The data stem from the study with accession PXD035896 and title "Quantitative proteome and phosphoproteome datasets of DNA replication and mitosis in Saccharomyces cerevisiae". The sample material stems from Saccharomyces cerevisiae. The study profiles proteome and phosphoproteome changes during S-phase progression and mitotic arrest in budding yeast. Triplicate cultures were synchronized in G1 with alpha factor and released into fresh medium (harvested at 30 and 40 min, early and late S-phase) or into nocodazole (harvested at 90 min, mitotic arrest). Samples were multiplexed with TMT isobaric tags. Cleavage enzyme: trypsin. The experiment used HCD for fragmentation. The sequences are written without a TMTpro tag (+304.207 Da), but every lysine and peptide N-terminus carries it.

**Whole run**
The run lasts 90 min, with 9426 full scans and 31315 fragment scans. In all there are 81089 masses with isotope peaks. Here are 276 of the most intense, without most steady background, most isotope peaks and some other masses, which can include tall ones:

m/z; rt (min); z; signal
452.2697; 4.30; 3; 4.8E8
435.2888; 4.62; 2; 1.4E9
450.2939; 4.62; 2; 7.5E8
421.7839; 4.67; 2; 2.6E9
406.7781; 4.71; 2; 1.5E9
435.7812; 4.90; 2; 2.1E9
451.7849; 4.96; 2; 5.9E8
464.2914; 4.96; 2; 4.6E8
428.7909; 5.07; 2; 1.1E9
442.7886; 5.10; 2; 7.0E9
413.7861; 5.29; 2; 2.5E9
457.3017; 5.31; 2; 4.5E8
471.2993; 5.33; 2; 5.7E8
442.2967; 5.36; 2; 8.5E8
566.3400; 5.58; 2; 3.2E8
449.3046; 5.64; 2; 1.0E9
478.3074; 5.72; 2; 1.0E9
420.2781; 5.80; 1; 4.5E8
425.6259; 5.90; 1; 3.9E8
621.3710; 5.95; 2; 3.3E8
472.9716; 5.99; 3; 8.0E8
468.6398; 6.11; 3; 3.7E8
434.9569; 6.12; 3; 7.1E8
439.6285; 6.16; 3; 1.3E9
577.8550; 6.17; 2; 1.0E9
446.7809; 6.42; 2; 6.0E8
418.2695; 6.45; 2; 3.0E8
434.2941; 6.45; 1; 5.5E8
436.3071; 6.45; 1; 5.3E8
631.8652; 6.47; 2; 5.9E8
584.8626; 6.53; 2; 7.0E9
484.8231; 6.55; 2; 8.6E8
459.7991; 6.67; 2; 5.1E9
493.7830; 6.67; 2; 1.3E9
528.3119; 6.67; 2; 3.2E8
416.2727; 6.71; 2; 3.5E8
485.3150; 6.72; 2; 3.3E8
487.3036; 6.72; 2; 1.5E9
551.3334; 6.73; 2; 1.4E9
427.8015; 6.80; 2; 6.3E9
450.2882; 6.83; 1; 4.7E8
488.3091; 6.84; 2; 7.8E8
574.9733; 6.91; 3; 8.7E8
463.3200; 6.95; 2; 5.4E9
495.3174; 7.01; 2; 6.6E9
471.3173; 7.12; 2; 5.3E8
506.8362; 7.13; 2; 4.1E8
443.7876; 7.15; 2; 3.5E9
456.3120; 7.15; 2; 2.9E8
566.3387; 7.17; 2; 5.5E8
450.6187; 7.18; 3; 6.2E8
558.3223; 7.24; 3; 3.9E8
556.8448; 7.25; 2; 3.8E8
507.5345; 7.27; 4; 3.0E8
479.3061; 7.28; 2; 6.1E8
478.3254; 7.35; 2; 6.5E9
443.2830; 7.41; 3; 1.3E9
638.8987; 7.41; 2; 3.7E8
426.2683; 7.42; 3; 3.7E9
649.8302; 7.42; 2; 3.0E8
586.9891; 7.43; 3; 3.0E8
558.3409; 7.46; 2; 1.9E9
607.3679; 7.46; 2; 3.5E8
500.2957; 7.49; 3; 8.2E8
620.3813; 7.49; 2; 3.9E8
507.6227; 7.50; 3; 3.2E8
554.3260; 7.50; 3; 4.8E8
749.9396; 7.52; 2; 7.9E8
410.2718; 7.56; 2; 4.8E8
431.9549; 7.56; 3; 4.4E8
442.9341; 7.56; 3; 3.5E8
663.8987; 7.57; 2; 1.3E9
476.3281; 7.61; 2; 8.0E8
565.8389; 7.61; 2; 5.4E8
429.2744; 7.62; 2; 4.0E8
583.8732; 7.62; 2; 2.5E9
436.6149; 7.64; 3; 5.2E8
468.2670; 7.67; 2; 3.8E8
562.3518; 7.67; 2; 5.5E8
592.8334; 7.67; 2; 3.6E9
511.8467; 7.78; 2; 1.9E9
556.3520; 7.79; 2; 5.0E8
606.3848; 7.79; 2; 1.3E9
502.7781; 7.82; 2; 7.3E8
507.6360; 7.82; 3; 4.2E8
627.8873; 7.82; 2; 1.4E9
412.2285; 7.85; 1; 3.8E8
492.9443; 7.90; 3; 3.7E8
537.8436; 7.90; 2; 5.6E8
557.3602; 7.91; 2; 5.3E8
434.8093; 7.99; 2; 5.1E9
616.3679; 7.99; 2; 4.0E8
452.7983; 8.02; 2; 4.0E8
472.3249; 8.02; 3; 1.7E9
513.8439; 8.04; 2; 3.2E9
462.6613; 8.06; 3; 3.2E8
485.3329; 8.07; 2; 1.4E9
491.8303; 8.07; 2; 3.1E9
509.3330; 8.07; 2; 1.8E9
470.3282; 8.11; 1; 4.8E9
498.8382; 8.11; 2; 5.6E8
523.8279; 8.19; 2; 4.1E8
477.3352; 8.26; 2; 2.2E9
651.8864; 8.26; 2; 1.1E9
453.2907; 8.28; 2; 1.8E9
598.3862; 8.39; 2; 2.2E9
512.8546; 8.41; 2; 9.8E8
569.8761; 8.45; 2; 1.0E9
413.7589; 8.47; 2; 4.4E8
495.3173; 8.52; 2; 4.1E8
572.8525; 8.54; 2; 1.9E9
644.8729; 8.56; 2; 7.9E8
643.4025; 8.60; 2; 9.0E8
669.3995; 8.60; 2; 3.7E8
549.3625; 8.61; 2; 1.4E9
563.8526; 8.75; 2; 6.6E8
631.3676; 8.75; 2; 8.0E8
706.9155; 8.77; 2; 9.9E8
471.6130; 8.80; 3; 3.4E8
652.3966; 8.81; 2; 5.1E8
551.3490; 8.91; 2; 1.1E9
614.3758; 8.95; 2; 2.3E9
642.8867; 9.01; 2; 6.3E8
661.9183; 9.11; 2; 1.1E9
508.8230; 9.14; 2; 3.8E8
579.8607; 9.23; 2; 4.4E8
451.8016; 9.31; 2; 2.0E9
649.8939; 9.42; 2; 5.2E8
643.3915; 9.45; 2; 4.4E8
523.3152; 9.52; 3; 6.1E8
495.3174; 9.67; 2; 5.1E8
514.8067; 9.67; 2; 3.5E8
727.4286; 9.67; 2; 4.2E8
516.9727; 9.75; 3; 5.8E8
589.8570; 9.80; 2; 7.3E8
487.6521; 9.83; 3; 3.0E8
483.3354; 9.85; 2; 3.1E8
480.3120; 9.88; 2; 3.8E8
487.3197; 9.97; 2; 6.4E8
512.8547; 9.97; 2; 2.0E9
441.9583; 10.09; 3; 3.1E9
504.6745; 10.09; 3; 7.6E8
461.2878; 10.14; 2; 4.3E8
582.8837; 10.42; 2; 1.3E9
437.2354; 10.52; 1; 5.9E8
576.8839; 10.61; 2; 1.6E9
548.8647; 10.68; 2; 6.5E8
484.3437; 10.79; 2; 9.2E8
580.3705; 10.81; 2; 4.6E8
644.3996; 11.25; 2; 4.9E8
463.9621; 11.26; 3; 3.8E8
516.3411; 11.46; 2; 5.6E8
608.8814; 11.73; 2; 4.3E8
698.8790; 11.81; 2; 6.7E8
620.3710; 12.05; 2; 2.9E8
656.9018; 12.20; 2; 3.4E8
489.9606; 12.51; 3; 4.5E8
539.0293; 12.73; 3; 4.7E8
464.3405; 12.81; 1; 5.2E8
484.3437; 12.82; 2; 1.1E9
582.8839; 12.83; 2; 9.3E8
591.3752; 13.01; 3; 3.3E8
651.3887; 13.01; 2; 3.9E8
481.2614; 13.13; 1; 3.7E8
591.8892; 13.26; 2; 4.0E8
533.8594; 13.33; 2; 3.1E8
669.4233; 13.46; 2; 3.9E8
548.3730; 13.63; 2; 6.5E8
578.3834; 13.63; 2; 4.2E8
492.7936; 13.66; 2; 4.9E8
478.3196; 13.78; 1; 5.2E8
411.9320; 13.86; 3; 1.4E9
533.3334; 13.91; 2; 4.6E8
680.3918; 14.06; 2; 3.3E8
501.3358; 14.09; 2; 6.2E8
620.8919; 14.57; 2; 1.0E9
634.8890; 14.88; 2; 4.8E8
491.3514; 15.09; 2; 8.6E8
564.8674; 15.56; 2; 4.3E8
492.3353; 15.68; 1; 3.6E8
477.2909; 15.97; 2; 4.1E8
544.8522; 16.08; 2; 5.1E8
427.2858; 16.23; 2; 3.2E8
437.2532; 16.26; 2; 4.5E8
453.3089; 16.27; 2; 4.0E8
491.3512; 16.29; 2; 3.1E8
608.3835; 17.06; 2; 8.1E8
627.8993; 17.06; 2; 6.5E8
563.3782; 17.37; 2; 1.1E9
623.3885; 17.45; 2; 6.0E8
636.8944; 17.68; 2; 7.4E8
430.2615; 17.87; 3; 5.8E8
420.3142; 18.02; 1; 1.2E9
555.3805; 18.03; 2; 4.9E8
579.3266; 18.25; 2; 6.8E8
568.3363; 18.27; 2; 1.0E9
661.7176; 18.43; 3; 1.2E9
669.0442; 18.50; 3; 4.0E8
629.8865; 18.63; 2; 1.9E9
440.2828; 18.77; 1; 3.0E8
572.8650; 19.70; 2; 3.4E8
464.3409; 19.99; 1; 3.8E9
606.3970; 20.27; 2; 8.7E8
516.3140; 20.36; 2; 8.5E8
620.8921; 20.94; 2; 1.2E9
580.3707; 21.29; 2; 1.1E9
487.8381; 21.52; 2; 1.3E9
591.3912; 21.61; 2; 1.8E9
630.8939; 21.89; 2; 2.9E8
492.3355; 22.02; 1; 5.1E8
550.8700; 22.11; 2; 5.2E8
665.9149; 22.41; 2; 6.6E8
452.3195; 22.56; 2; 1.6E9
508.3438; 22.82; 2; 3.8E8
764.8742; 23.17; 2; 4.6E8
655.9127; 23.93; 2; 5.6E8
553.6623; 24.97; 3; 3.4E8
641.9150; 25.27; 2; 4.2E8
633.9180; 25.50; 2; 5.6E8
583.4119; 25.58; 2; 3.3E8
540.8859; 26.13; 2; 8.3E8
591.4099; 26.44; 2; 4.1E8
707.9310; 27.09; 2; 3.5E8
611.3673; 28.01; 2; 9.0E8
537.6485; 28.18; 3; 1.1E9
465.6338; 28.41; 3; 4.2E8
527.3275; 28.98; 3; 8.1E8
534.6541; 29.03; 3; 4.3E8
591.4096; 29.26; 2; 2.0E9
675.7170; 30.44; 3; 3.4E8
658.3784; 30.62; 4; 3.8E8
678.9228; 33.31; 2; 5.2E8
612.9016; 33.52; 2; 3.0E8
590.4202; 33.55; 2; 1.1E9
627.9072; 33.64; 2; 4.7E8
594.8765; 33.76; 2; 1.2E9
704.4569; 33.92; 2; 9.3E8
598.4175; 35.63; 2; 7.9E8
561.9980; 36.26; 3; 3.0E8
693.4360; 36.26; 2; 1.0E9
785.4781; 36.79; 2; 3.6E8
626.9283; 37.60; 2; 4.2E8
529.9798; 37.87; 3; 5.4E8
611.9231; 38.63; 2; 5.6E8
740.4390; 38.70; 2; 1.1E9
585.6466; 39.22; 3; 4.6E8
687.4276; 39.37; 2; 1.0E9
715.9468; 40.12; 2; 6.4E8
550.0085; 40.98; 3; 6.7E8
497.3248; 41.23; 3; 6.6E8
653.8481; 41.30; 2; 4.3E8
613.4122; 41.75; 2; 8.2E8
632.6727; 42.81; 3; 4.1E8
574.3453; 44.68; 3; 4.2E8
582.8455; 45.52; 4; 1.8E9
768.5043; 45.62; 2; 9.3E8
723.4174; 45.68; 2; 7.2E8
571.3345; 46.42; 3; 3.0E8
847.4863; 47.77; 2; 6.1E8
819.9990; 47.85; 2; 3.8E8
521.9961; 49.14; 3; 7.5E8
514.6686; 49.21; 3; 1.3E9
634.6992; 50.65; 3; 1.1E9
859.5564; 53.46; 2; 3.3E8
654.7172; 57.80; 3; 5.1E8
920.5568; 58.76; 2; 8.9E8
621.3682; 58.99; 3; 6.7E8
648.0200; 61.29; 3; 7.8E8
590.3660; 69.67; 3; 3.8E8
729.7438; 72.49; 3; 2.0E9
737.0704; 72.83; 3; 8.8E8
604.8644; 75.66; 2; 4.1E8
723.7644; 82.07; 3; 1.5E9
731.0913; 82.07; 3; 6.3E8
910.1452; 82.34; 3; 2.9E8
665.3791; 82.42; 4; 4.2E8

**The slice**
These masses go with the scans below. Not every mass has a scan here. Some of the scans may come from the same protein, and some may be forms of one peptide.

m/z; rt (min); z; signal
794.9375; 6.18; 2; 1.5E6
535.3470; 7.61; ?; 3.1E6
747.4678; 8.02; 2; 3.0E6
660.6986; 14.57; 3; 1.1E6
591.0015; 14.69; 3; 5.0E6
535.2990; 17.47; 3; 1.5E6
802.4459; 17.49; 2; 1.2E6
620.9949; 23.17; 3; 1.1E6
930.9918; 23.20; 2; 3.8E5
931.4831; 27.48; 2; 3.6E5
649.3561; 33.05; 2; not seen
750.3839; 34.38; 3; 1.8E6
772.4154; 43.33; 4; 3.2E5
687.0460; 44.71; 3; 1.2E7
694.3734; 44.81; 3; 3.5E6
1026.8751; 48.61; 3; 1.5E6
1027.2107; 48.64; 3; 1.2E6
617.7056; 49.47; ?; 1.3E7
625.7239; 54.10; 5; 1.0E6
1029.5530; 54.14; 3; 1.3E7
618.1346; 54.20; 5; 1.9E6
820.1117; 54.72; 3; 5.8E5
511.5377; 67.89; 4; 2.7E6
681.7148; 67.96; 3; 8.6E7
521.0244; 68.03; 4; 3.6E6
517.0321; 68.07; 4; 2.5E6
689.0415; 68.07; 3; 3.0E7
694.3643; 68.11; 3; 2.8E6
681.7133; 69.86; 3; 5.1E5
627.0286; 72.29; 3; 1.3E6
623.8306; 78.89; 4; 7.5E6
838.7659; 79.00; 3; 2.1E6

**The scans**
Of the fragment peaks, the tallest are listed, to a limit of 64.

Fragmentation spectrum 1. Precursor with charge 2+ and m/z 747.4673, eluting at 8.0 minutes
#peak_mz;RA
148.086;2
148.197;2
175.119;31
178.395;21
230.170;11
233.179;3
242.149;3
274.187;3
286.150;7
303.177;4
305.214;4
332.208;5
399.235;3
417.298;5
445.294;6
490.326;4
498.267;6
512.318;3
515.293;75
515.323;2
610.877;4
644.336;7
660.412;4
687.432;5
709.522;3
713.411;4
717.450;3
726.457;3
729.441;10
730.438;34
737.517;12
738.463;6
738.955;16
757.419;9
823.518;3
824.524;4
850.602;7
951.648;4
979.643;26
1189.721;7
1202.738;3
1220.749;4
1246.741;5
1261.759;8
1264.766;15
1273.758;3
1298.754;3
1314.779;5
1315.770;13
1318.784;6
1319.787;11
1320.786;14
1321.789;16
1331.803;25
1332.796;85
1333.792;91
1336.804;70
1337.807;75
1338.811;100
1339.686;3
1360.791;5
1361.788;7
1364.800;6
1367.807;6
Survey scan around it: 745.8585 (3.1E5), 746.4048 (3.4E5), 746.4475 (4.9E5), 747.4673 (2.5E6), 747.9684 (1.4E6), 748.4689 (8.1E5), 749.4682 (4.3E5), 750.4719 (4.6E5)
Fragment assignments: y5 = 515.293, y1 = 175.119, b3 = 979.643, parent-NH3^2 = 738.955, b1 = 737.517, y7 = 757.419, b2 = 850.602, y6 = 644.336, y5-NH3 = 498.267, parent-H2O^2 = 738.463, whole tag = 305.214, a3 = 951.648, b6 = 1220.749, b7^2 = 660.412, b6^2 = 610.877, b6-H2O = 1202.738, y2 = 274.187, a1 = 709.522
Possible peptides:
- KIEPGSVR (confidence 98%)
Protein: Ribosome biogenesis protein SLX9 (SLX9, P53251)

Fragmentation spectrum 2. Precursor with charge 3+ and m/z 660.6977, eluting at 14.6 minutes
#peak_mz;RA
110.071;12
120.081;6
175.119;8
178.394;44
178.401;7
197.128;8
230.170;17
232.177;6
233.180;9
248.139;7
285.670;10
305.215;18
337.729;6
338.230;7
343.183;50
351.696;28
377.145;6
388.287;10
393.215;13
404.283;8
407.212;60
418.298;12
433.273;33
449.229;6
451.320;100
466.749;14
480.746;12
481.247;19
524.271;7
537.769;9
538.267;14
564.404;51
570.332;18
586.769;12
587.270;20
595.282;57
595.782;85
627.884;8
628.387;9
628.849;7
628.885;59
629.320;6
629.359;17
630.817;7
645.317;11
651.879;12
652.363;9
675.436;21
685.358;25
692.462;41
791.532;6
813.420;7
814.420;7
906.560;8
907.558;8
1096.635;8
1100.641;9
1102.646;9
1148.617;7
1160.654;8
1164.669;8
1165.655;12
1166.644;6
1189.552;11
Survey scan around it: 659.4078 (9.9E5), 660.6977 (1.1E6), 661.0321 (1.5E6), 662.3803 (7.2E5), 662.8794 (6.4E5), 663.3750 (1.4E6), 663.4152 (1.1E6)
Fragment assignments: y1 = 451.320, b4^2 = 407.212, b7^2 = 595.282, y2 = 564.404, b3^2 = 343.183, y3 = 692.462, b1 = 433.273, b3 = 685.358, y3-NH3 = 675.436, b2 = 570.332, whole tag = 305.215, b5^2 = 480.746, b7-NH3^2 = 586.769, immonium H = 110.071, b7 = 1189.552, b2^2 = 285.670, b6^2 = 537.769, y5+i = 907.558, y5 = 906.560, b4+i = 814.420, b4 = 813.420, internal FND = 377.145, y4 = 791.532, immonium F = 120.081
Possible peptides:
- QHDQFNDVQIK (confidence 99%)
Protein: Cell division control protein 3 (CDC3, P32457)

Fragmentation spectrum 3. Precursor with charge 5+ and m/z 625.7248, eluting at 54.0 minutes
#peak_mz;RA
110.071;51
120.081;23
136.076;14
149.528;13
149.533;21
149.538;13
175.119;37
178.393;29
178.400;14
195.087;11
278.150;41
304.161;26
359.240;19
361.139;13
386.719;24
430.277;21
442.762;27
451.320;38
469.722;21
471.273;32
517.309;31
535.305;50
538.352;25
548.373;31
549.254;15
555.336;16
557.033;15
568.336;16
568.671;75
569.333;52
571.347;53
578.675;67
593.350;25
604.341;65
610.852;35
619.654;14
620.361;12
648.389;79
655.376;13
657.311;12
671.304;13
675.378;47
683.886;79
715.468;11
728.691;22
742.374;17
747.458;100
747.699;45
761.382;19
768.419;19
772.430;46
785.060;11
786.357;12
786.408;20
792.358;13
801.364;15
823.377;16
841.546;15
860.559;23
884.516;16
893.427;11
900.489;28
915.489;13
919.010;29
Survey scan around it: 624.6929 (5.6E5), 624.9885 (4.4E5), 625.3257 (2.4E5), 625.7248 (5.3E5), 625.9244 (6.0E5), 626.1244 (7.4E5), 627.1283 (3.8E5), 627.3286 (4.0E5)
Fragment assignments: b4 = 747.458, b3 = 648.389, b11^2 = 683.886, y6 = 604.341, b8^2 = 569.333, immonium H = 110.071, b2 = 535.305, y7 = 675.378, y8 = 772.430, y1 = 175.119, b9-H2O^2 = 610.852, b6^2 = 471.273, y5 = 517.309, y10 = 900.489, b5^2 = 442.762, y8^2 = 386.719, immonium F = 120.081, y4 = 430.277, y3 = 359.240, y17^2 = 823.377, b5 = 884.516, b10^2 = 655.376, y13^2 = 657.311, y16-NH3^2 = 786.357, internal HG = 195.087
Possible peptides:
- TELVHGPVTAGLGSSTFLDGAPASSAAIR + a calcium ion in place of two protons (+37.947 Da) (site open) (confidence 90%)
Protein: Protein PAL1 (PAL1, Q05518)

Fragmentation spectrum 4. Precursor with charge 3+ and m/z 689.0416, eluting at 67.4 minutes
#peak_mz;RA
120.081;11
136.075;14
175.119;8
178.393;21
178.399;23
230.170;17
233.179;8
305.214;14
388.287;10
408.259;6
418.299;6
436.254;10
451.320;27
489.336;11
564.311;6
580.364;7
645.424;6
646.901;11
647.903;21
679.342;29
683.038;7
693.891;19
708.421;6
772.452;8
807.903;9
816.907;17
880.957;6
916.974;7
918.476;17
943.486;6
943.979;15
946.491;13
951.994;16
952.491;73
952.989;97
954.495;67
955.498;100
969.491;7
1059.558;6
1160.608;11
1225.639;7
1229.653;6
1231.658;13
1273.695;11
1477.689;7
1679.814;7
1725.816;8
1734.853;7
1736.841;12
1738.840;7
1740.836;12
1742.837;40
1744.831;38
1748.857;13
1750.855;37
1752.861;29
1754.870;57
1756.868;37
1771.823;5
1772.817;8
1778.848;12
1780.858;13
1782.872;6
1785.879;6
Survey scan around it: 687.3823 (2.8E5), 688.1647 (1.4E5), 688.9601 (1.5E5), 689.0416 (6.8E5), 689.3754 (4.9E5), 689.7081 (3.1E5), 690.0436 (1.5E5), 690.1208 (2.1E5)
Fragment assignments: y5-NH3 = 955.498, b3 = 679.342, y1 = 451.320, y9^2 = 693.891, whole tag = 305.214, y8 = 1273.695, y7 = 1160.608, b1 = 436.254, y2 = 580.364, parent-H2O^3 = 683.038, a1 = 408.259, b2 = 564.311, y6 = 1059.558, y3 = 708.421
Possible peptides:
- MQDLLTSLEQEK and a sodium ion in place of a proton (+21.982 Da), position not fixed by the fragments (confidence 90%)
Protein: Ribosome biogenesis protein SLX9 (SLX9, P53251)

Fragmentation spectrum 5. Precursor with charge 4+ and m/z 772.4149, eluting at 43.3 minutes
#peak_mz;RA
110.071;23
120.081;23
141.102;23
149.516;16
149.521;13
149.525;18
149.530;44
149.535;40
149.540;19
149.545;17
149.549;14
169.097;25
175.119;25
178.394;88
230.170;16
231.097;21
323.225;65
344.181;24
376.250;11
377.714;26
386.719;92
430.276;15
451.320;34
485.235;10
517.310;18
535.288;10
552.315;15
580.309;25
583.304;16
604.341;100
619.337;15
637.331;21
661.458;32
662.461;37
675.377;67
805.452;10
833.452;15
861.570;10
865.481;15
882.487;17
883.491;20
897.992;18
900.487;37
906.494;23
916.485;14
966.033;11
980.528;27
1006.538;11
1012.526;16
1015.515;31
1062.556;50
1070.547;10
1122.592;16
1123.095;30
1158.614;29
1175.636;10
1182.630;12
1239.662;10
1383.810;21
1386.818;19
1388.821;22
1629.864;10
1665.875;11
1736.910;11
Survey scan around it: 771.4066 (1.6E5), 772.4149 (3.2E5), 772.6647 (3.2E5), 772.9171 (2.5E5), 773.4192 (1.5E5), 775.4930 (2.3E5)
Compared with scan 3, the neutral mass is about 37.96 Da lighter. Shared peaks include that scan's y1, y4, y5, y6, y7, y8^2 and y10.
Fragment assignments: y6 = 604.341, y8^2 = 386.719, y7 = 675.377, y10 = 900.487, y11 = 1015.515, b20^2+i = 1123.095, y8-H2O^2 = 377.714, y1 = 175.119, immonium H = 110.071, b16^2 = 906.494, immonium F = 120.081, y5 = 517.310, b20^2 = 1122.592, y4 = 430.276, internal PASSAA = 485.235
Possible peptides:
- TELVHGPVTAGLGSSTFLDGAPASSAAIR (confidence 90%)
Protein: Protein PAL1 (PAL1, Q05518)

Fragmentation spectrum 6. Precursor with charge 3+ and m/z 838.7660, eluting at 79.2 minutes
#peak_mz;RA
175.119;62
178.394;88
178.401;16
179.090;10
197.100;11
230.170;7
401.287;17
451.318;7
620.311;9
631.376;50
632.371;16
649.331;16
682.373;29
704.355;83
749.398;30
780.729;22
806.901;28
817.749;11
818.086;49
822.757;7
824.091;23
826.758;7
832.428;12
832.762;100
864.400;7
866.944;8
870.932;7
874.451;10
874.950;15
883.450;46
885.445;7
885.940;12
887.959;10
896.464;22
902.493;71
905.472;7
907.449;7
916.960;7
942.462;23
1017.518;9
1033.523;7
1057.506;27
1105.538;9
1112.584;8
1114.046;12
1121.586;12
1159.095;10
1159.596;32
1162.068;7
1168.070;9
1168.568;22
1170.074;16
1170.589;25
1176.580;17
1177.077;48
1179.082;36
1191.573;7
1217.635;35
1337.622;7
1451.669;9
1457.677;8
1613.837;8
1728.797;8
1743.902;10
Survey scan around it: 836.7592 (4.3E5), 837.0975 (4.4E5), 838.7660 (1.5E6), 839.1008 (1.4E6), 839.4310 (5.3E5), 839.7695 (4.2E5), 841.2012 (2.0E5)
Fragment assignments: parent-H2O^3 = 832.762, y8 = 902.493, y1 = 175.119, y5 = 631.376, y16^2 = 883.450, y11 = 1217.635, b4 = 749.398, y3 = 401.287, y16-H2O^2+i = 874.950, y16-H2O^2 = 874.451, y9 = 1017.518, y10-H2O = 1112.584, y12-NH3 = 1337.622
Possible peptides:
- SLEDLANLDSLDGVDTELIR with a sodium ion in place of a proton (+21.982 Da); the site is not settled (confidence 40%)
Protein: Inner membrane assembly complex subunit 17 (INA17, Q02888), if the peptide is right

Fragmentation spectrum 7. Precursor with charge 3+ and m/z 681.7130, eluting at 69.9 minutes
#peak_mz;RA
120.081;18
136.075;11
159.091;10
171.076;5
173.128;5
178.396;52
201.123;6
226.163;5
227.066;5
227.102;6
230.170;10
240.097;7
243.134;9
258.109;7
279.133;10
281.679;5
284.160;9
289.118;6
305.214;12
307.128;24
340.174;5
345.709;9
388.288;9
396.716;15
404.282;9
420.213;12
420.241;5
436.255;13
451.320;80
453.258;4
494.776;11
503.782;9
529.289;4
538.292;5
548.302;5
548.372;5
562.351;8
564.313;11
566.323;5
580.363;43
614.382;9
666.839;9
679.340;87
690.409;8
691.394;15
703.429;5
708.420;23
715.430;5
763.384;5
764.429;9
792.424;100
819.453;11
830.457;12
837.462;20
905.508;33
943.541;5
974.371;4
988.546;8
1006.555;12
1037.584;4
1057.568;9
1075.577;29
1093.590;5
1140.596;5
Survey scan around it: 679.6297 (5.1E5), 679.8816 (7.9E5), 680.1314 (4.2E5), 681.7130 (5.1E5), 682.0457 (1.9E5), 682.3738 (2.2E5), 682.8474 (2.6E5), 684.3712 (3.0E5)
Against scan 4, the neutral mass is about 21.99 Da lighter. Recurring here: scan 4's b1, b2, b3, y1, y2 and y3. Shifted by that mass: scan 4's y6 to 1037.584.
Fragment assignments: b4 = 792.424, b3 = 679.340, y1 = 451.320, y2 = 580.363, b5 = 905.508, b7-H2O = 1075.577, y3 = 708.420, y4 = 837.462, y3-NH3 = 691.394, b1 = 436.255, whole tag = 305.214, b6 = 1006.555, b2 = 564.313, y4-H2O = 819.453, y3-H2O^2 = 345.709, a4 = 764.429, internal LE = 243.134, b6-H2O = 988.546, y2-H2O = 562.351, y3-H2O = 690.409, internal EQ-H2O = 240.097, internal EQ = 258.109, internal SL = 201.123, internal SL-CO = 173.128, y2-H2O^2 = 281.679, b7 = 1093.590, y1^2 = 226.163, y6 = 1037.584
Possible peptides:
- MQDLLTSLEQEK (confidence 99%)
Protein: Ribosome biogenesis protein SLX9 (SLX9, P53251)

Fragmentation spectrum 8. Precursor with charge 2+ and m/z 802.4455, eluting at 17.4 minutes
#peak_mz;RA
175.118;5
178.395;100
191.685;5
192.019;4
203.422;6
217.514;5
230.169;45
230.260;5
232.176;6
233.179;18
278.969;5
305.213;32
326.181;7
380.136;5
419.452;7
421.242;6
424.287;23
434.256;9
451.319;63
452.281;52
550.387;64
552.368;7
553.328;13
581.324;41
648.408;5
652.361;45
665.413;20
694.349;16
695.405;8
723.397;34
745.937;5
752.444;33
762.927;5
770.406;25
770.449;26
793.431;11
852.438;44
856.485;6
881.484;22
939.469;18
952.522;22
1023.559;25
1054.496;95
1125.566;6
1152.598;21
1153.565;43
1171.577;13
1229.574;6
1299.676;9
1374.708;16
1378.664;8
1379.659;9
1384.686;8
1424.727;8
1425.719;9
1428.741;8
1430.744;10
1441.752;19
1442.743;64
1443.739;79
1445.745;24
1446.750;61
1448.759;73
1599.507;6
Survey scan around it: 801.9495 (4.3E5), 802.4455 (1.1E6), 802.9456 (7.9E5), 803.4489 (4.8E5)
Fragment assignments: b7 = 1054.496, y2 = 550.387, y1 = 451.319, b1 = 452.281, b3 = 652.361, b5 = 852.438, b8 = 1153.565, b2 = 581.324, b4 = 723.397, y4 = 752.444, whole tag = 305.213, y7 = 1023.559, a1 = 424.287, y5 = 881.484, y6 = 952.522, y8 = 1152.598, y3 = 665.413, b6 = 939.469, a2 = 553.328, parent-H2O^2 = 793.431, a4 = 695.405, a8 = 1125.566
Possible peptides:
- FEAAESDVK (confidence 99%)
Protein: Cell division control protein 3 (CDC3, P32457)

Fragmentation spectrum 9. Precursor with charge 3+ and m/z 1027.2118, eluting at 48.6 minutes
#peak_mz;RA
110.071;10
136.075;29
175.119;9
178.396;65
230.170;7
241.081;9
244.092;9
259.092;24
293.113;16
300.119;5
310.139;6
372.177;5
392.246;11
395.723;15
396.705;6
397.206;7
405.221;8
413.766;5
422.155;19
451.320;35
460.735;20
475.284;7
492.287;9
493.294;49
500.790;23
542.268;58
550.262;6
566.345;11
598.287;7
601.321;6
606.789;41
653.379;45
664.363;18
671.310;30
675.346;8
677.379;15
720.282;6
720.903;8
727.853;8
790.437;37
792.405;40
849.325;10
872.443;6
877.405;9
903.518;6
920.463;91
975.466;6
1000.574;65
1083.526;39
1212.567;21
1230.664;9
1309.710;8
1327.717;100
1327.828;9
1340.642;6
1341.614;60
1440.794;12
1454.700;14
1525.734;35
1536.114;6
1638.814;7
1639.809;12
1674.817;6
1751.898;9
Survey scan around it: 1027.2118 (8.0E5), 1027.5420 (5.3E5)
Fragment assignments: y9 = 1327.717, b6 = 920.463, y6 = 1000.574, b9 = 1341.614, b2 = 493.294, y3 = 653.379, b5 = 792.405, b7 = 1083.526, y4 = 790.437, b11 = 1525.734, y1 = 451.320, immonium Y = 136.075, internal EE = 259.092, y6^2 = 500.790, b8 = 1212.567, internal YEE = 422.155, y9^2 = 664.363, internal YE = 293.113, b4 = 677.379, y4^2 = 395.723, b10 = 1454.700, y10 = 1440.794, b12+i = 1639.809, b1 = 392.246, y2 = 566.345, immonium H = 110.071, internal EE-H2O = 241.081, internal DQ = 244.092, b13 = 1751.898, y8 = 1230.664, y9-H2O = 1309.710, internal PTEPLH = 675.346, y10^2 = 720.903, b12 = 1638.814, b2-H2O = 475.284, y5 = 903.518, internal PLHSD = 550.262, internal PSDQYE = 720.282, internal EEI = 372.177, internal PSD = 300.119
Possible peptides:
- STPSDQYEEIAIIPTEPLHSDK at M+1 (confidence 99%)
Protein: GTPase-activating protein GYP5 (GYP5, Q12344)

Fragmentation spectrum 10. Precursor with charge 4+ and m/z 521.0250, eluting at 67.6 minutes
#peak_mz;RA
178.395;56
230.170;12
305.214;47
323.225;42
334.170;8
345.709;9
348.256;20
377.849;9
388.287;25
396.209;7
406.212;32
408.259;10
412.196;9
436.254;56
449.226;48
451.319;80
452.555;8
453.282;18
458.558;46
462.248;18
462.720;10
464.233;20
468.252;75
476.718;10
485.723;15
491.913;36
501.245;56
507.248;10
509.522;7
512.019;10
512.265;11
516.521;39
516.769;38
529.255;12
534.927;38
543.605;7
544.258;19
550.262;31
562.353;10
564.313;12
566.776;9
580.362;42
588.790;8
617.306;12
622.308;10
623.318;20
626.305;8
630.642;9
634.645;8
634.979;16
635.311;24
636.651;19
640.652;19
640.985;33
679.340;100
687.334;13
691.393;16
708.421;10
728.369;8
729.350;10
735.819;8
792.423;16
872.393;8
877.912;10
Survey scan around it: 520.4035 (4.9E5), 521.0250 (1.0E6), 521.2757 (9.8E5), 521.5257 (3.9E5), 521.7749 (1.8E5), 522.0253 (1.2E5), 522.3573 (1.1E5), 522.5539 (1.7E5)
Compared with scan 7, the neutral mass is about 37.95 Da heavier. The peaks in common include scan 7's b1, b2, b3, b4, y1, y2 and y3.
Fragment assignments: b3 = 679.340, y1 = 451.319, b1 = 436.254, whole tag = 305.214, y2 = 580.362, parent-H2O^4 = 516.521, parent-NH3^4 = 516.769, b4 = 792.423, y3-NH3 = 691.393, b2 = 564.313, y6-H2O^2 = 529.255, y2-H2O = 562.353, a1 = 408.259, y3 = 708.421, y3-H2O^2 = 345.709, y7^2 = 588.790
Possible peptides:
- MQDLLTSLEQEK, carrying a calcium ion in place of two protons (+37.947 Da) at an undetermined site (confidence 90%)
Protein: Ribosome biogenesis protein SLX9 (SLX9, P53251)

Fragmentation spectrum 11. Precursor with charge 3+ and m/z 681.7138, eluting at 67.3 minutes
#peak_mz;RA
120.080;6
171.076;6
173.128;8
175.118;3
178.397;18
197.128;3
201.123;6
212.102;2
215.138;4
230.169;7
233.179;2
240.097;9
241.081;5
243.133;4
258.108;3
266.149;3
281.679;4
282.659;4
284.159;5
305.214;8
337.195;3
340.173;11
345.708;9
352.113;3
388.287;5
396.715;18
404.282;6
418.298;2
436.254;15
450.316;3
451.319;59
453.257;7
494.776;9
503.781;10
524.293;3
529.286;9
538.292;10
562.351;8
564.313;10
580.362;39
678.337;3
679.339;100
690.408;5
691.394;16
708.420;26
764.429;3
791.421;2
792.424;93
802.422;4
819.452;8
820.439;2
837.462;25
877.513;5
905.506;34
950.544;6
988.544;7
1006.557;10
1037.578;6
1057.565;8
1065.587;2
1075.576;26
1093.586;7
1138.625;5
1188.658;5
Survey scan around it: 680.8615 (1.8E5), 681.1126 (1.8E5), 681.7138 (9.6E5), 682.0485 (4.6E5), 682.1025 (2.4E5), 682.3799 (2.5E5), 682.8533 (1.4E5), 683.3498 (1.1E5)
Same precursor as scan 7, but 3 min earlier. The peaks in common include scan 7's b5, b6, b7, y1, y2, y3, y4 and y6.
Fragment assignments: b3 = 679.339, b4 = 792.424, y1 = 451.319, y2 = 580.362, b5 = 905.506, b7-H2O = 1075.576, y3 = 708.420, y4 = 837.462, y3-NH3 = 691.394, b1 = 436.254, b2 = 564.313, b6 = 1006.557, internal EQ-H2O = 240.097, y3-H2O^2 = 345.708, internal SL-CO = 173.128, y4-H2O = 819.452, whole tag = 305.214, y2-H2O = 562.351, b7 = 1093.586, b6-H2O = 988.544, internal SL = 201.123, y5 = 950.544, y6 = 1037.578, y3-H2O = 690.408, y7 = 1138.625, b8-H2O = 1188.658, a5 = 877.513, internal LT = 215.138, internal LE = 243.133, y2-H2O^2 = 281.679, a4 = 764.429, internal EQ = 258.108, internal LT-H2O = 197.128, a7 = 1065.587, y4-NH3 = 820.439
Possible peptides:
- MQDLLTSLEQEK (confidence 99%)
Protein: Ribosome biogenesis protein SLX9 (SLX9, P53251)

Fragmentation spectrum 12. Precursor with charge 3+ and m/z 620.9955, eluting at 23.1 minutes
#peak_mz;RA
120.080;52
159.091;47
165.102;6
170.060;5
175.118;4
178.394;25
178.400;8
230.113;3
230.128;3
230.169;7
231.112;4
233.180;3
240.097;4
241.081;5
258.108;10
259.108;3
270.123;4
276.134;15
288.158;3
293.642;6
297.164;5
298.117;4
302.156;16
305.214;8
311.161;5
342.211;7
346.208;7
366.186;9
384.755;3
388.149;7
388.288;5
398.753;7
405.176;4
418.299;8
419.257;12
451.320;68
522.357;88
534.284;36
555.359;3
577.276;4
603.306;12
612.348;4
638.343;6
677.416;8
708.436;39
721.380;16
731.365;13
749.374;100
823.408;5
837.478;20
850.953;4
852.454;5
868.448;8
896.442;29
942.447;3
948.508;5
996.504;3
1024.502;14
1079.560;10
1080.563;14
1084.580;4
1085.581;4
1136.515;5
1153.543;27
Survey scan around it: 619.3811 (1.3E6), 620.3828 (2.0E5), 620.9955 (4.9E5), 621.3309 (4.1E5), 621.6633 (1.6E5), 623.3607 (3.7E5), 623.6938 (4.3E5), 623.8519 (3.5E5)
Fragment assignments: b4 = 749.374, y2 = 522.357, y1 = 451.320, immonium F = 120.080, immonium W = 159.091, y3 = 708.436, b2 = 534.284, b5 = 896.442, b7 = 1153.543, y4 = 837.478, a4 = 721.380, internal QF = 276.134, b6 = 1024.502, b4-H2O = 731.365, b1 = 419.257, b3-H2O = 603.306, internal QE = 258.108, whole tag = 305.214, a5 = 868.448, y3-NH3^2 = 346.208, y5-NH3 = 948.508, b7-NH3 = 1136.515, internal FQE = 405.176, internal QE-H2O = 240.097, a6 = 996.504, internal QE-CO = 230.113
Possible peptides:
- NDSQFQEWAK (confidence 99%)
Protein: Protein PAL1 (PAL1, Q05518)

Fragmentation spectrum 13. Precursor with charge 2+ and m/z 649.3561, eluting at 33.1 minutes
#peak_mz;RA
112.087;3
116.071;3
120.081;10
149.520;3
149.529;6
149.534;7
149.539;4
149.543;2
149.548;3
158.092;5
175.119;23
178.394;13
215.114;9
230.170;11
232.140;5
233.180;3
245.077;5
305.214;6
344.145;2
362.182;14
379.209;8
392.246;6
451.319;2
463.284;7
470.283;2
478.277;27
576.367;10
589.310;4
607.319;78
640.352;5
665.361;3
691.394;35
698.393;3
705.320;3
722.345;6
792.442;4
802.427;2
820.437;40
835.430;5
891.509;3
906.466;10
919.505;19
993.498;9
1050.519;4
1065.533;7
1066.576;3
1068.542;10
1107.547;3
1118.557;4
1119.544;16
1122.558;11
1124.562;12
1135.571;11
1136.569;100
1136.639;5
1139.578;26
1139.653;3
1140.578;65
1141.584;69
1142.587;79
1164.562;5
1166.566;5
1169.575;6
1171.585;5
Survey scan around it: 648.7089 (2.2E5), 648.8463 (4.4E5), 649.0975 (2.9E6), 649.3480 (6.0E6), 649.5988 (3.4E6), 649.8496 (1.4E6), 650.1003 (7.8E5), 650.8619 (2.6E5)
Fragment assignments: y5 = 607.319, b5 = 820.437, b4 = 691.394, y4 = 478.277, y1 = 175.119, b6 = 919.505, y3-NH3 = 362.182, b3 = 576.367, immonium F = 120.081, y8 = 906.466, y2-NH3 = 215.114, y3 = 379.209, b2 = 463.284, y6 = 722.345, b1 = 392.246, whole tag = 305.214, y1-NH3 = 158.092, parent-H2O^2 = 640.352, y2 = 232.140, y7 = 835.430, a5 = 792.442, y5-H2O = 589.310, a6 = 891.509, b7 = 1066.576, immonium R-NH3 = 112.087, y6-NH3 = 705.320, b5-H2O = 802.427, internal DEV = 344.145
Possible peptides:
- SALDEVFGR (confidence 99%)
Protein: Protein PAL1 (PAL1, Q05518)

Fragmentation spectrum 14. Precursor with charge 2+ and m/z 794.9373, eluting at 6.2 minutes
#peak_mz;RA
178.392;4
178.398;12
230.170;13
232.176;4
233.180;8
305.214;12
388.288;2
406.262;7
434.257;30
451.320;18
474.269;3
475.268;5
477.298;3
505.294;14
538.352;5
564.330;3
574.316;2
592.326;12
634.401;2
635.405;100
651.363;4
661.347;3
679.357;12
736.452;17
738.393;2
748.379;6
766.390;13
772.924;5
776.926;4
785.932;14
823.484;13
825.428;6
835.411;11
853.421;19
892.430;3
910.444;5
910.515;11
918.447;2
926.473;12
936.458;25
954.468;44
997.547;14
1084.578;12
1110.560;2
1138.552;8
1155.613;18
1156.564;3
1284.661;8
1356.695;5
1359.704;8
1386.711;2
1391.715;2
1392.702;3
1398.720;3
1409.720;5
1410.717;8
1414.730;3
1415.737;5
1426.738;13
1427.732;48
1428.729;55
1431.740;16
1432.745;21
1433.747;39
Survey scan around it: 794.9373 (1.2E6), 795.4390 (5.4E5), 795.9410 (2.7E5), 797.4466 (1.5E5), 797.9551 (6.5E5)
Fragment assignments: y3 = 635.405, b7 = 954.468, b1 = 434.257, b7-H2O = 936.458, b6 = 853.421, y1 = 451.320, y9 = 1155.613, y4 = 736.452, y7 = 997.547, b2 = 505.294, parent-H2O^2 = 785.932, b5 = 766.390, y5 = 823.484, y8 = 1084.578, a7 = 926.473, b3 = 592.326, b4 = 679.357, whole tag = 305.214, b6-H2O = 835.411, y6 = 910.515, b9 = 1138.552, a1 = 406.262, b5-H2O = 748.379, a6 = 825.428, y2 = 538.352, a4 = 651.363, b4-H2O = 661.347, a3 = 564.330, a2 = 477.298, b3-H2O = 574.316, a5 = 738.393, a9 = 1110.560
Possible peptides:
- EASSSSTPSK (confidence 99%)
Protein: Protein PAL1 (PAL1, Q05518)

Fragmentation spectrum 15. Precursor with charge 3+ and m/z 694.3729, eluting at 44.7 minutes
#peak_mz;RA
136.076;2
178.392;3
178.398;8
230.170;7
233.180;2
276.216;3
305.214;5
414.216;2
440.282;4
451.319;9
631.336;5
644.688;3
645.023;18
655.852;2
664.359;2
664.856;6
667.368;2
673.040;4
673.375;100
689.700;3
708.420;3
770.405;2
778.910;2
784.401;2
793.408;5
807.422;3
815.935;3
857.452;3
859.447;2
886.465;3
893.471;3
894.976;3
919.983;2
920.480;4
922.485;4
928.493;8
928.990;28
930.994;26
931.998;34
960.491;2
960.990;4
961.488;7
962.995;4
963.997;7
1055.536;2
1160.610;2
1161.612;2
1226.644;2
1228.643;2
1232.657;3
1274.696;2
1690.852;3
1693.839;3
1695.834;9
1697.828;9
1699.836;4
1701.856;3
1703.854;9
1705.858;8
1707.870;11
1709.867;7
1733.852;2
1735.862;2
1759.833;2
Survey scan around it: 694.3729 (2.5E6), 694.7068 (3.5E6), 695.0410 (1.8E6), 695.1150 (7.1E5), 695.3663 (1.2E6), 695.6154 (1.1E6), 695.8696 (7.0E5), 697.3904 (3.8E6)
Fragment assignments: y1 = 451.319, b3-CH4SO = 631.336, whole tag = 305.214, parent-CH4SO^3 = 673.040, y3 = 708.420, y7+i = 1161.612, y7 = 1160.610, y4 = 859.447
Possible peptides:
- M[Oxidation]QDLLTSLEQEK, carrying a sodium ion in place of a proton (+21.982 Da) at an undetermined site (confidence 35%)
Protein: Ribosome biogenesis protein SLX9 (SLX9, P53251), if the peptide is right

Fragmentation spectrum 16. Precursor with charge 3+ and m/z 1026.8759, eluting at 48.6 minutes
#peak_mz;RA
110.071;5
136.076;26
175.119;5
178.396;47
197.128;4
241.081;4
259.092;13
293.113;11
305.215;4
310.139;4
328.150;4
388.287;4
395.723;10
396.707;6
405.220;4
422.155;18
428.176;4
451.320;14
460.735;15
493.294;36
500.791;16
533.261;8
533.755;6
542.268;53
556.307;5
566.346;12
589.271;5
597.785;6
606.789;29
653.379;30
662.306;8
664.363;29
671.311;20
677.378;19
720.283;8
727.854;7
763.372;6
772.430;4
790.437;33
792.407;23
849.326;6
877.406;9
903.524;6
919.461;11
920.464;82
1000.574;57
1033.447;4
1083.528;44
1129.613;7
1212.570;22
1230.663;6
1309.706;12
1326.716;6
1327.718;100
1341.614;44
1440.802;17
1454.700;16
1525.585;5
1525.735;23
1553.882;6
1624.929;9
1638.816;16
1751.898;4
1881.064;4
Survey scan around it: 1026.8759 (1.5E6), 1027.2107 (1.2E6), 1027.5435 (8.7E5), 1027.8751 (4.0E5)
Fragment assignments: y9 = 1327.718, b6 = 920.464, y6 = 1000.574, b9 = 1341.614, b7 = 1083.528, b2 = 493.294, y4 = 790.437, y3 = 653.379, y9^2 = 664.363, immonium Y = 136.076, b11 = 1525.735, b5 = 792.407, b8 = 1212.570, b4 = 677.378, internal YEE = 422.155, y10 = 1440.802, b10 = 1454.700, y6^2 = 500.791, b12 = 1638.816, y1 = 451.320, internal EE = 259.092, y9-H2O = 1309.706, y2 = 566.346, internal YE = 293.113, y4^2 = 395.723, y12 = 1624.929, internal PSDQYE = 720.283, y7 = 1129.613, y8 = 1230.663, y5 = 903.524, y11 = 1553.882, y7-H2O^2 = 556.307, immonium H = 110.071, internal PSDQ = 428.176, whole tag = 305.215, b13 = 1751.898, y4-H2O = 772.430, internal PTE = 328.150, internal PTE-H2O = 310.139, internal EE-H2O = 241.081
Possible peptides:
- STPSDQYEEIAIIPTEPLHSDK (confidence 99%)
Protein: GTPase-activating protein GYP5 (GYP5, Q12344)

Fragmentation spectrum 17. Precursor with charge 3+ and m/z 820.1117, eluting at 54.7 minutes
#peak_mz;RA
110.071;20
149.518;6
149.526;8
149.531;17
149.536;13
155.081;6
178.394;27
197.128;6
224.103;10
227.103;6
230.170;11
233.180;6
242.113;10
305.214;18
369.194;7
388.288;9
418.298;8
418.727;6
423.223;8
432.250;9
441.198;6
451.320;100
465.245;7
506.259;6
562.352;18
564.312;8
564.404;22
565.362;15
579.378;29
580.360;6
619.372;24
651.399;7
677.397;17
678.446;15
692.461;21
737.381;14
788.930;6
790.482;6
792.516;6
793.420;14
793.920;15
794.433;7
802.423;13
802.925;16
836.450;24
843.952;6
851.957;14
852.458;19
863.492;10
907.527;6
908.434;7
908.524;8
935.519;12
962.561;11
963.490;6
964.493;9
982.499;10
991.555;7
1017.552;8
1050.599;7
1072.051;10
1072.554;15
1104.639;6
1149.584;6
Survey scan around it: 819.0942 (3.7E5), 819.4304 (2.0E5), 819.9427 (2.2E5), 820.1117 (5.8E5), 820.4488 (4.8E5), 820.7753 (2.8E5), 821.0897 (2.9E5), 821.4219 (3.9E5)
Fragment assignments: y1 = 451.320, b3 = 619.372, y2-H2O = 562.352, whole tag = 305.214, b6 = 962.561, b5 = 863.492, y6 = 982.499, y6-H2O = 964.493, b1 = 418.298, y3 = 651.399, y2 = 580.360
Possible peptides:
- ISNPFVNSTLVDTDAEK (confidence 99%)
Protein: Histone chaperone RTT106 (RTT106, P40161)

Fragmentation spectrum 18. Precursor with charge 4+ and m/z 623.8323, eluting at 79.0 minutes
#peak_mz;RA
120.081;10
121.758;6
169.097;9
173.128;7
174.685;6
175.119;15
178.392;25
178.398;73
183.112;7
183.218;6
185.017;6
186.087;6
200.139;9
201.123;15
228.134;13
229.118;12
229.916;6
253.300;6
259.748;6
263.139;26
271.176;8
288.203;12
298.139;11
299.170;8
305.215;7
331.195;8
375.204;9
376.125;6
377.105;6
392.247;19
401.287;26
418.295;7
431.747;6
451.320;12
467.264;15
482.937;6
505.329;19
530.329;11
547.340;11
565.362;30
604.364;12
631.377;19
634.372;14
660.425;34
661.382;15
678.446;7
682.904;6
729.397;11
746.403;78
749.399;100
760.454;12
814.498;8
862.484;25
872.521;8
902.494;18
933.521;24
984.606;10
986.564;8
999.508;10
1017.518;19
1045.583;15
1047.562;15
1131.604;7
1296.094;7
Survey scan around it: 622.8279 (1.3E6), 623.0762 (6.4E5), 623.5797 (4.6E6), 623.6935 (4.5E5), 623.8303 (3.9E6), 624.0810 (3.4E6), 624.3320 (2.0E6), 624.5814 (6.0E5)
Fragment assignments: b4 = 749.399, y6 = 746.403, y3 = 401.287, b5 = 862.484, b6 = 933.521, y5 = 631.377, b1 = 392.247, y9 = 1017.518, b2 = 505.329, y8 = 902.494, b7 = 1047.562, y1 = 175.119, internal SL = 201.123, b3 = 634.372, internal NL = 228.134, internal DL = 229.118, y2 = 288.203, y4 = 530.329, y9-H2O = 999.508, internal NL-CO = 200.139, internal LAN = 299.170, y2-NH3 = 271.176, whole tag = 305.215, internal SL-H2O = 183.112, internal SL-CO = 173.128, internal AN = 186.087
Possible peptides:
- SLEDLANLDSLDGVDTELIR (confidence 99%)
Protein: Inner membrane assembly complex subunit 17 (INA17, Q02888)

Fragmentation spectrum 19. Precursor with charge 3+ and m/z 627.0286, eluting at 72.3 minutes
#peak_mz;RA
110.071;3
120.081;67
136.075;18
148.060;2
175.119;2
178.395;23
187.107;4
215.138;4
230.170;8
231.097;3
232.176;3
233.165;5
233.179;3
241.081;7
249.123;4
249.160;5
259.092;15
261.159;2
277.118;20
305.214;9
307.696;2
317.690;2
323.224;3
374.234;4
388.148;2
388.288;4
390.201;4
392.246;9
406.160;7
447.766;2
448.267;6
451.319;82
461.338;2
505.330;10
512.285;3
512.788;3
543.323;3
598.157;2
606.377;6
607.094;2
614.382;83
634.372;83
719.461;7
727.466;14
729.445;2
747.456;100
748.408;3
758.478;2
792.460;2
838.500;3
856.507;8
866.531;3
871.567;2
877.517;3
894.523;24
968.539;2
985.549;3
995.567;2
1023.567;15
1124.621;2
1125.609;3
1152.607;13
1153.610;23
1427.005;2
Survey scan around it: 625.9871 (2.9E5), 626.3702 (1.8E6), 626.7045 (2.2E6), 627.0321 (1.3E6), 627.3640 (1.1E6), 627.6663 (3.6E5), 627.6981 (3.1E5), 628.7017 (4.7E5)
Fragment assignments: b4 = 747.456, b3 = 634.372, y2 = 614.382, y1 = 451.319, immonium F = 120.081, b5 = 894.523, internal FE = 277.118, immonium Y = 136.075, b6 = 1023.567, internal EE = 259.092, y3 = 727.466, b7 = 1152.607, b2 = 505.330, whole tag = 305.214, b1 = 392.246, y4 = 856.507, internal FEE = 406.160, internal EE-H2O = 241.081, a4 = 719.461, a3 = 606.377, internal IF-CO = 233.165, internal FE-CO = 249.123, internal EIF = 390.201, a5 = 866.531, y5 = 985.549, y4-H2O = 838.500, internal EE-CO = 231.097, internal FEE-H2O = 388.148, a6 = 995.567, b4-H2O = 729.445, internal IF = 261.159, a7 = 1124.621, y2^2 = 307.696
Possible peptides:
- SLEIFEELYK (confidence 99%)
Protein: Histone chaperone RTT106 (RTT106, P40161)

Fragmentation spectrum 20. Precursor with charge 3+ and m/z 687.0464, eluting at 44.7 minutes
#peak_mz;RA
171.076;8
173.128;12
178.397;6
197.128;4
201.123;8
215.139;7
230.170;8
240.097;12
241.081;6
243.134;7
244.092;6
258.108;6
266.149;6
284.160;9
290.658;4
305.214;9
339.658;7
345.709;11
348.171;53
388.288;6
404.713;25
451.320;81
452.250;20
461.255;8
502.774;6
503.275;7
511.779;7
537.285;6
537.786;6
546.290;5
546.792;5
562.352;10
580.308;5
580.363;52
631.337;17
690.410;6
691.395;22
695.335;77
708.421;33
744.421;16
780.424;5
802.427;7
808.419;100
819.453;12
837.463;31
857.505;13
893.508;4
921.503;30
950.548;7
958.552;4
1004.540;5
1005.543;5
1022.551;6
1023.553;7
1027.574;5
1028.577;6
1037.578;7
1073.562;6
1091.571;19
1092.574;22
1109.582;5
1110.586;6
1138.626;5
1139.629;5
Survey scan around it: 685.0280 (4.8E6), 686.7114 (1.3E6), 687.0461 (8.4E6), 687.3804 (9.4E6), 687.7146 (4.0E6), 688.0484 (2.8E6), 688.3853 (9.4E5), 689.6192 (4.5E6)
Against scan 11, the neutral mass is about 16.00 Da heavier. The peaks in common include that scan's y1, y2, y3, y4, y5, y6 and y7. Moved by the same mass: scan 11's b1 to 452.250, b2 to 580.308, b3 to 695.335, b4 to 808.419, b5 to 921.503.
Fragment assignments: b4 = 808.419, y1 = 451.320, b3 = 695.335, y2 = 580.363, y3 = 708.421, y4 = 837.463, b5 = 921.503, b7-H2O+i = 1092.574, y3-NH3 = 691.395, b1 = 452.250, b7-H2O = 1091.571, b3-CH4SO = 631.337, b4-CH4SO = 744.421, b5-CH4SO = 857.505, internal EQ-H2O = 240.097, y4-H2O = 819.453, internal SL-CO = 173.128, y3-H2O^2 = 345.709, y2-H2O = 562.352, whole tag = 305.214, internal SL = 201.123, y5 = 950.548, internal LT = 215.139, internal LE = 243.134, y6 = 1037.578, b6+i = 1023.553, internal EQ = 258.108, b7+i = 1110.586, internal QD = 244.092, y3-H2O = 690.410, b6 = 1022.551, b6-H2O+i = 1005.543, b6-H2O = 1004.540, b2 = 580.308, a4 = 780.424, b7 = 1109.582, y7+i = 1139.629, y7 = 1138.626, internal LT-H2O = 197.128, b6-CH4SO = 958.552, a5 = 893.508
Possible peptides:
- M[Oxidation]QDLLTSLEQEK (confidence 99%)
Protein: Ribosome biogenesis protein SLX9 (SLX9, P53251)

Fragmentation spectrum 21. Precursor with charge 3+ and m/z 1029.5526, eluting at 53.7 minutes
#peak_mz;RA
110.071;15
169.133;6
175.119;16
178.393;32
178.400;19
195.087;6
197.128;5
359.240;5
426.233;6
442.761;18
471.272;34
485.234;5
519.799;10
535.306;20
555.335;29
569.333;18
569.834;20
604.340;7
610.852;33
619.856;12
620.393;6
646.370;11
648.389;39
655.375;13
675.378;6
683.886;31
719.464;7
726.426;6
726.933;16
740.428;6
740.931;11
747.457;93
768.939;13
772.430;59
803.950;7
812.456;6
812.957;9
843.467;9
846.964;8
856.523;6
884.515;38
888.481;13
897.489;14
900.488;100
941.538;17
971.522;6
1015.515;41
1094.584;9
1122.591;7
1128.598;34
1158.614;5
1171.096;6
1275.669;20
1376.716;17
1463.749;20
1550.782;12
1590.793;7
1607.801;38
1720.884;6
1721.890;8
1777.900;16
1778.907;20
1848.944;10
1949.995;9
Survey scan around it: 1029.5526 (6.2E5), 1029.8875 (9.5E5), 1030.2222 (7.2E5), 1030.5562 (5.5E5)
The same neutral mass as scan 5, in a different charge state, but 10 min later. Recurring here: that scan's b20^2, y1, y6, y7, y10 and y11.
Fragment assignments: y10 = 900.488, b4 = 747.457, y8 = 772.430, y11 = 1015.515, b3 = 648.389, b5 = 884.515, y17 = 1607.801, y12 = 1128.598, b6^2 = 471.272, b9-H2O^2 = 610.852, b11^2 = 683.886, y13 = 1275.669, b8^2+i = 569.834, b2 = 535.306, y15 = 1463.749, y19+i = 1778.907, b5^2 = 442.761, b8^2 = 569.333, b6 = 941.538, y14 = 1376.716, y1 = 175.119, y19 = 1777.900, immonium H = 110.071, b16-H2O^2 = 897.489, b10^2 = 655.375, b13^2 = 768.939, y16 = 1550.782, b9^2 = 619.856, b10-H2O^2 = 646.370, b7^2 = 519.799, y20 = 1848.944, b14^2+i = 812.957, y9 = 843.467, y21 = 1949.995, y18+i = 1721.890, b15-H2O^2 = 846.964, y6 = 604.340, a4 = 719.464, b20^2 = 1122.591, internal HG = 195.087, a5 = 856.523, a3 = 620.393, y7 = 675.378, b12^2 = 740.428, b14^2 = 812.456, y18 = 1720.884, internal PV-CO = 169.133, internal PVTAG = 426.233, internal PASSAA = 485.234, internal PV = 197.128, y3 = 359.240
Possible peptides:
- TELVHGPVTAGLGSSTFLDGAPASSAAIR (confidence 99%)
Protein: Protein PAL1 (PAL1, Q05518)

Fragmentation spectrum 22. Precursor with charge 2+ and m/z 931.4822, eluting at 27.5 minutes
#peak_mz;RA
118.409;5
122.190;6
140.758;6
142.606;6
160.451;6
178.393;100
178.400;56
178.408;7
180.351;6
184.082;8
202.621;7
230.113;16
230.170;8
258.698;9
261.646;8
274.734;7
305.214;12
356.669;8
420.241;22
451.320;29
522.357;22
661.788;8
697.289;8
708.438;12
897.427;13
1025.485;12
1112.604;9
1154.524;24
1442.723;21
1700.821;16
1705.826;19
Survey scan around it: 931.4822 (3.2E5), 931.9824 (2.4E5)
Relative to scan 12, the neutral mass is about 0.99 Da heavier. The peaks in common include that scan's y1, y2 and y3. Moved by the same mass: scan 12's b1 to 420.241, b5 to 897.427, b6 to 1025.485, b7 to 1154.524.
Fragment assignments: y1 = 451.320, b7 = 1154.524, b1 = 420.241, y2 = 522.357, y9 = 1442.723, b5 = 897.427, whole tag = 305.214, b6 = 1025.485, y3 = 708.438, y6 = 1112.604
Possible peptides:
- N[Deamidated]DSQFQEWAK (confidence 99%)
Protein: Protein PAL1 (PAL1, Q05518)

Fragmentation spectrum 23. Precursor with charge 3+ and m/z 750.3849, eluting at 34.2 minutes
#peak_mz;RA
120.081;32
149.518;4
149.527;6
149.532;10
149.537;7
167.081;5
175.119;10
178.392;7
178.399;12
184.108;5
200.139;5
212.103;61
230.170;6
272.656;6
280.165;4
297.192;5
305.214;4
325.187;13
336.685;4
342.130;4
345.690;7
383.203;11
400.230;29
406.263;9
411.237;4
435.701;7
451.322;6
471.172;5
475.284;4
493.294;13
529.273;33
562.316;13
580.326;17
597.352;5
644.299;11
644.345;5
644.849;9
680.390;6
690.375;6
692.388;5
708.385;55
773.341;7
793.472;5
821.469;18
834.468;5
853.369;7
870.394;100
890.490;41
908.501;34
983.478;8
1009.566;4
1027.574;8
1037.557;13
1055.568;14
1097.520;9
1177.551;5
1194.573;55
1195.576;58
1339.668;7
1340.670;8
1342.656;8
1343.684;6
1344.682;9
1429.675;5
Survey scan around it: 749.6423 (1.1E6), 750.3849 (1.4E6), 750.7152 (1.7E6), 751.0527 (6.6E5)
Fragment assignments: y7 = 870.394, internal PN = 212.103, y10+i = 1195.576, y10 = 1194.573, b4 = 708.385, b6-H2O = 890.490, b6 = 908.501, y4 = 529.273, immonium F = 120.081, y3 = 400.230, b5 = 821.469, b3 = 580.326, b7 = 1055.568, internal PNI = 325.187, b2 = 493.294, b3-H2O = 562.316, b7-H2O = 1037.557, y5 = 644.299, y3-NH3 = 383.203, y1 = 175.119, b1 = 406.263, y9 = 1097.520, a7 = 1027.574, y8 = 983.478, y7^2 = 435.701, y6 = 773.341, y7-NH3 = 853.369, b4-H2O = 690.375, a4 = 680.390, internal PN-CO = 184.108, y10-NH3 = 1177.551, internal PEDE = 471.172, a5 = 793.472, b2-H2O = 475.284, internal PED = 342.130, whole tag = 305.214
Possible peptides:
- TSSQLSFPNIPEDEPQR (confidence 99%)
Protein: Protein PAL1 (PAL1, Q05518)

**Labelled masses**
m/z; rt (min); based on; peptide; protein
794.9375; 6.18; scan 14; EASSSSTPSK; PAL1
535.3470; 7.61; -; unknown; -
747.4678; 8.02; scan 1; KIEPGSVR; SLX9
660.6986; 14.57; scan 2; QHDQFNDVQIK; CDC3
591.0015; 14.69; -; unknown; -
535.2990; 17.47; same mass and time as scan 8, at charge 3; FEAAESDVK; CDC3
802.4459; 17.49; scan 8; FEAAESDVK; CDC3
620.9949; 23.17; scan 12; NDSQFQEWAK; PAL1
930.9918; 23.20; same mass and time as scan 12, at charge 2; NDSQFQEWAK; PAL1
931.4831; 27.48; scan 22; N[Deamidated]DSQFQEWAK; PAL1
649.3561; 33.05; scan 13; SALDEVFGR; PAL1
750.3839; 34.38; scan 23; TSSQLSFPNIPEDEPQR; PAL1
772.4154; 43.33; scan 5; TELVHGPVTAGLGSSTFLDGAPASSAAIR; PAL1
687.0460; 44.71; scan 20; M[Oxidation]QDLLTSLEQEK; SLX9
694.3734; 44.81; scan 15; M[Oxidation]QDLLTSLEQEK with a sodium ion in place of a proton (+21.982 Da) (unlocalised) (only a guess); SLX9, if the peptide is right
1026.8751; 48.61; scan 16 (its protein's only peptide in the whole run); STPSDQYEEIAIIPTEPLHSDK; GYP5 (rests on one peptide)
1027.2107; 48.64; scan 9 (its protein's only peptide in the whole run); STPSDQYEEIAIIPTEPLHSDK at M+1; GYP5 (rests on one peptide)
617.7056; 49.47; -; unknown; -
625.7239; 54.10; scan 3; TELVHGPVTAGLGSSTFLDGAPASSAAIR + a calcium ion in place of two protons (+37.947 Da) (site open); PAL1
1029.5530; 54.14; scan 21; TELVHGPVTAGLGSSTFLDGAPASSAAIR; PAL1
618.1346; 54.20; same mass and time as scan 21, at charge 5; TELVHGPVTAGLGSSTFLDGAPASSAAIR; PAL1
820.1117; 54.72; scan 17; ISNPFVNSTLVDTDAEK; RTT106
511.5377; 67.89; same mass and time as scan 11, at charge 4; MQDLLTSLEQEK; SLX9
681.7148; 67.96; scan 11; MQDLLTSLEQEK; SLX9
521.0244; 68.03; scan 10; MQDLLTSLEQEK, carrying a calcium ion in place of two protons (+37.947 Da) at an undetermined site; SLX9
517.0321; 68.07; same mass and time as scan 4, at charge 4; MQDLLTSLEQEK, carrying a sodium ion in place of a proton (+21.982 Da) at an undetermined site; SLX9
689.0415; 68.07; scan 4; MQDLLTSLEQEK with a sodium ion in place of a proton (+21.982 Da); the site is not settled; SLX9
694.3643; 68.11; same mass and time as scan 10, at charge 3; MQDLLTSLEQEK plus a calcium ion in place of two protons (+37.947 Da), site not determined; SLX9
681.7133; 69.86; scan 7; MQDLLTSLEQEK; SLX9
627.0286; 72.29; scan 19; SLEIFEELYK; RTT106
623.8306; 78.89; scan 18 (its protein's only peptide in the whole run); SLEDLANLDSLDGVDTELIR; INA17 (rests on one peptide)
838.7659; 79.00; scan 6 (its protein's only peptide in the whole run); SLEDLANLDSLDGVDTELIR, carrying a sodium ion in place of a proton (+21.982 Da) at an undetermined site (only a guess); INA17, if the peptide is right (rests on one peptide)

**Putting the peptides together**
- Scans 1, 4, 7, 10, 11 and 20: 2 peptides of Ribosome biogenesis protein SLX9 (SLX9, P53251). These scans cover residues 104-115 and 152-159 of its 210 residues. Scan 15 may belong here too.
- Scans 2 and 8: 2 peptides of Cell division control protein 3 (CDC3, P32457). These scans cover residues 20-30 and 55-63 of its 520 residues.
- Scans 3, 5, 12, 13, 14, 21, 22 and 23: 5 peptides of Protein PAL1 (PAL1, Q05518). These scans cover residues 33-42, 59-75, 212-221, 293-301 and 343-371 of its 499 residues.
- Scans 17 and 19: 2 peptides of Histone chaperone RTT106 (RTT106, P40161). These scans cover residues 27-36 and 200-216 of its 455 residues.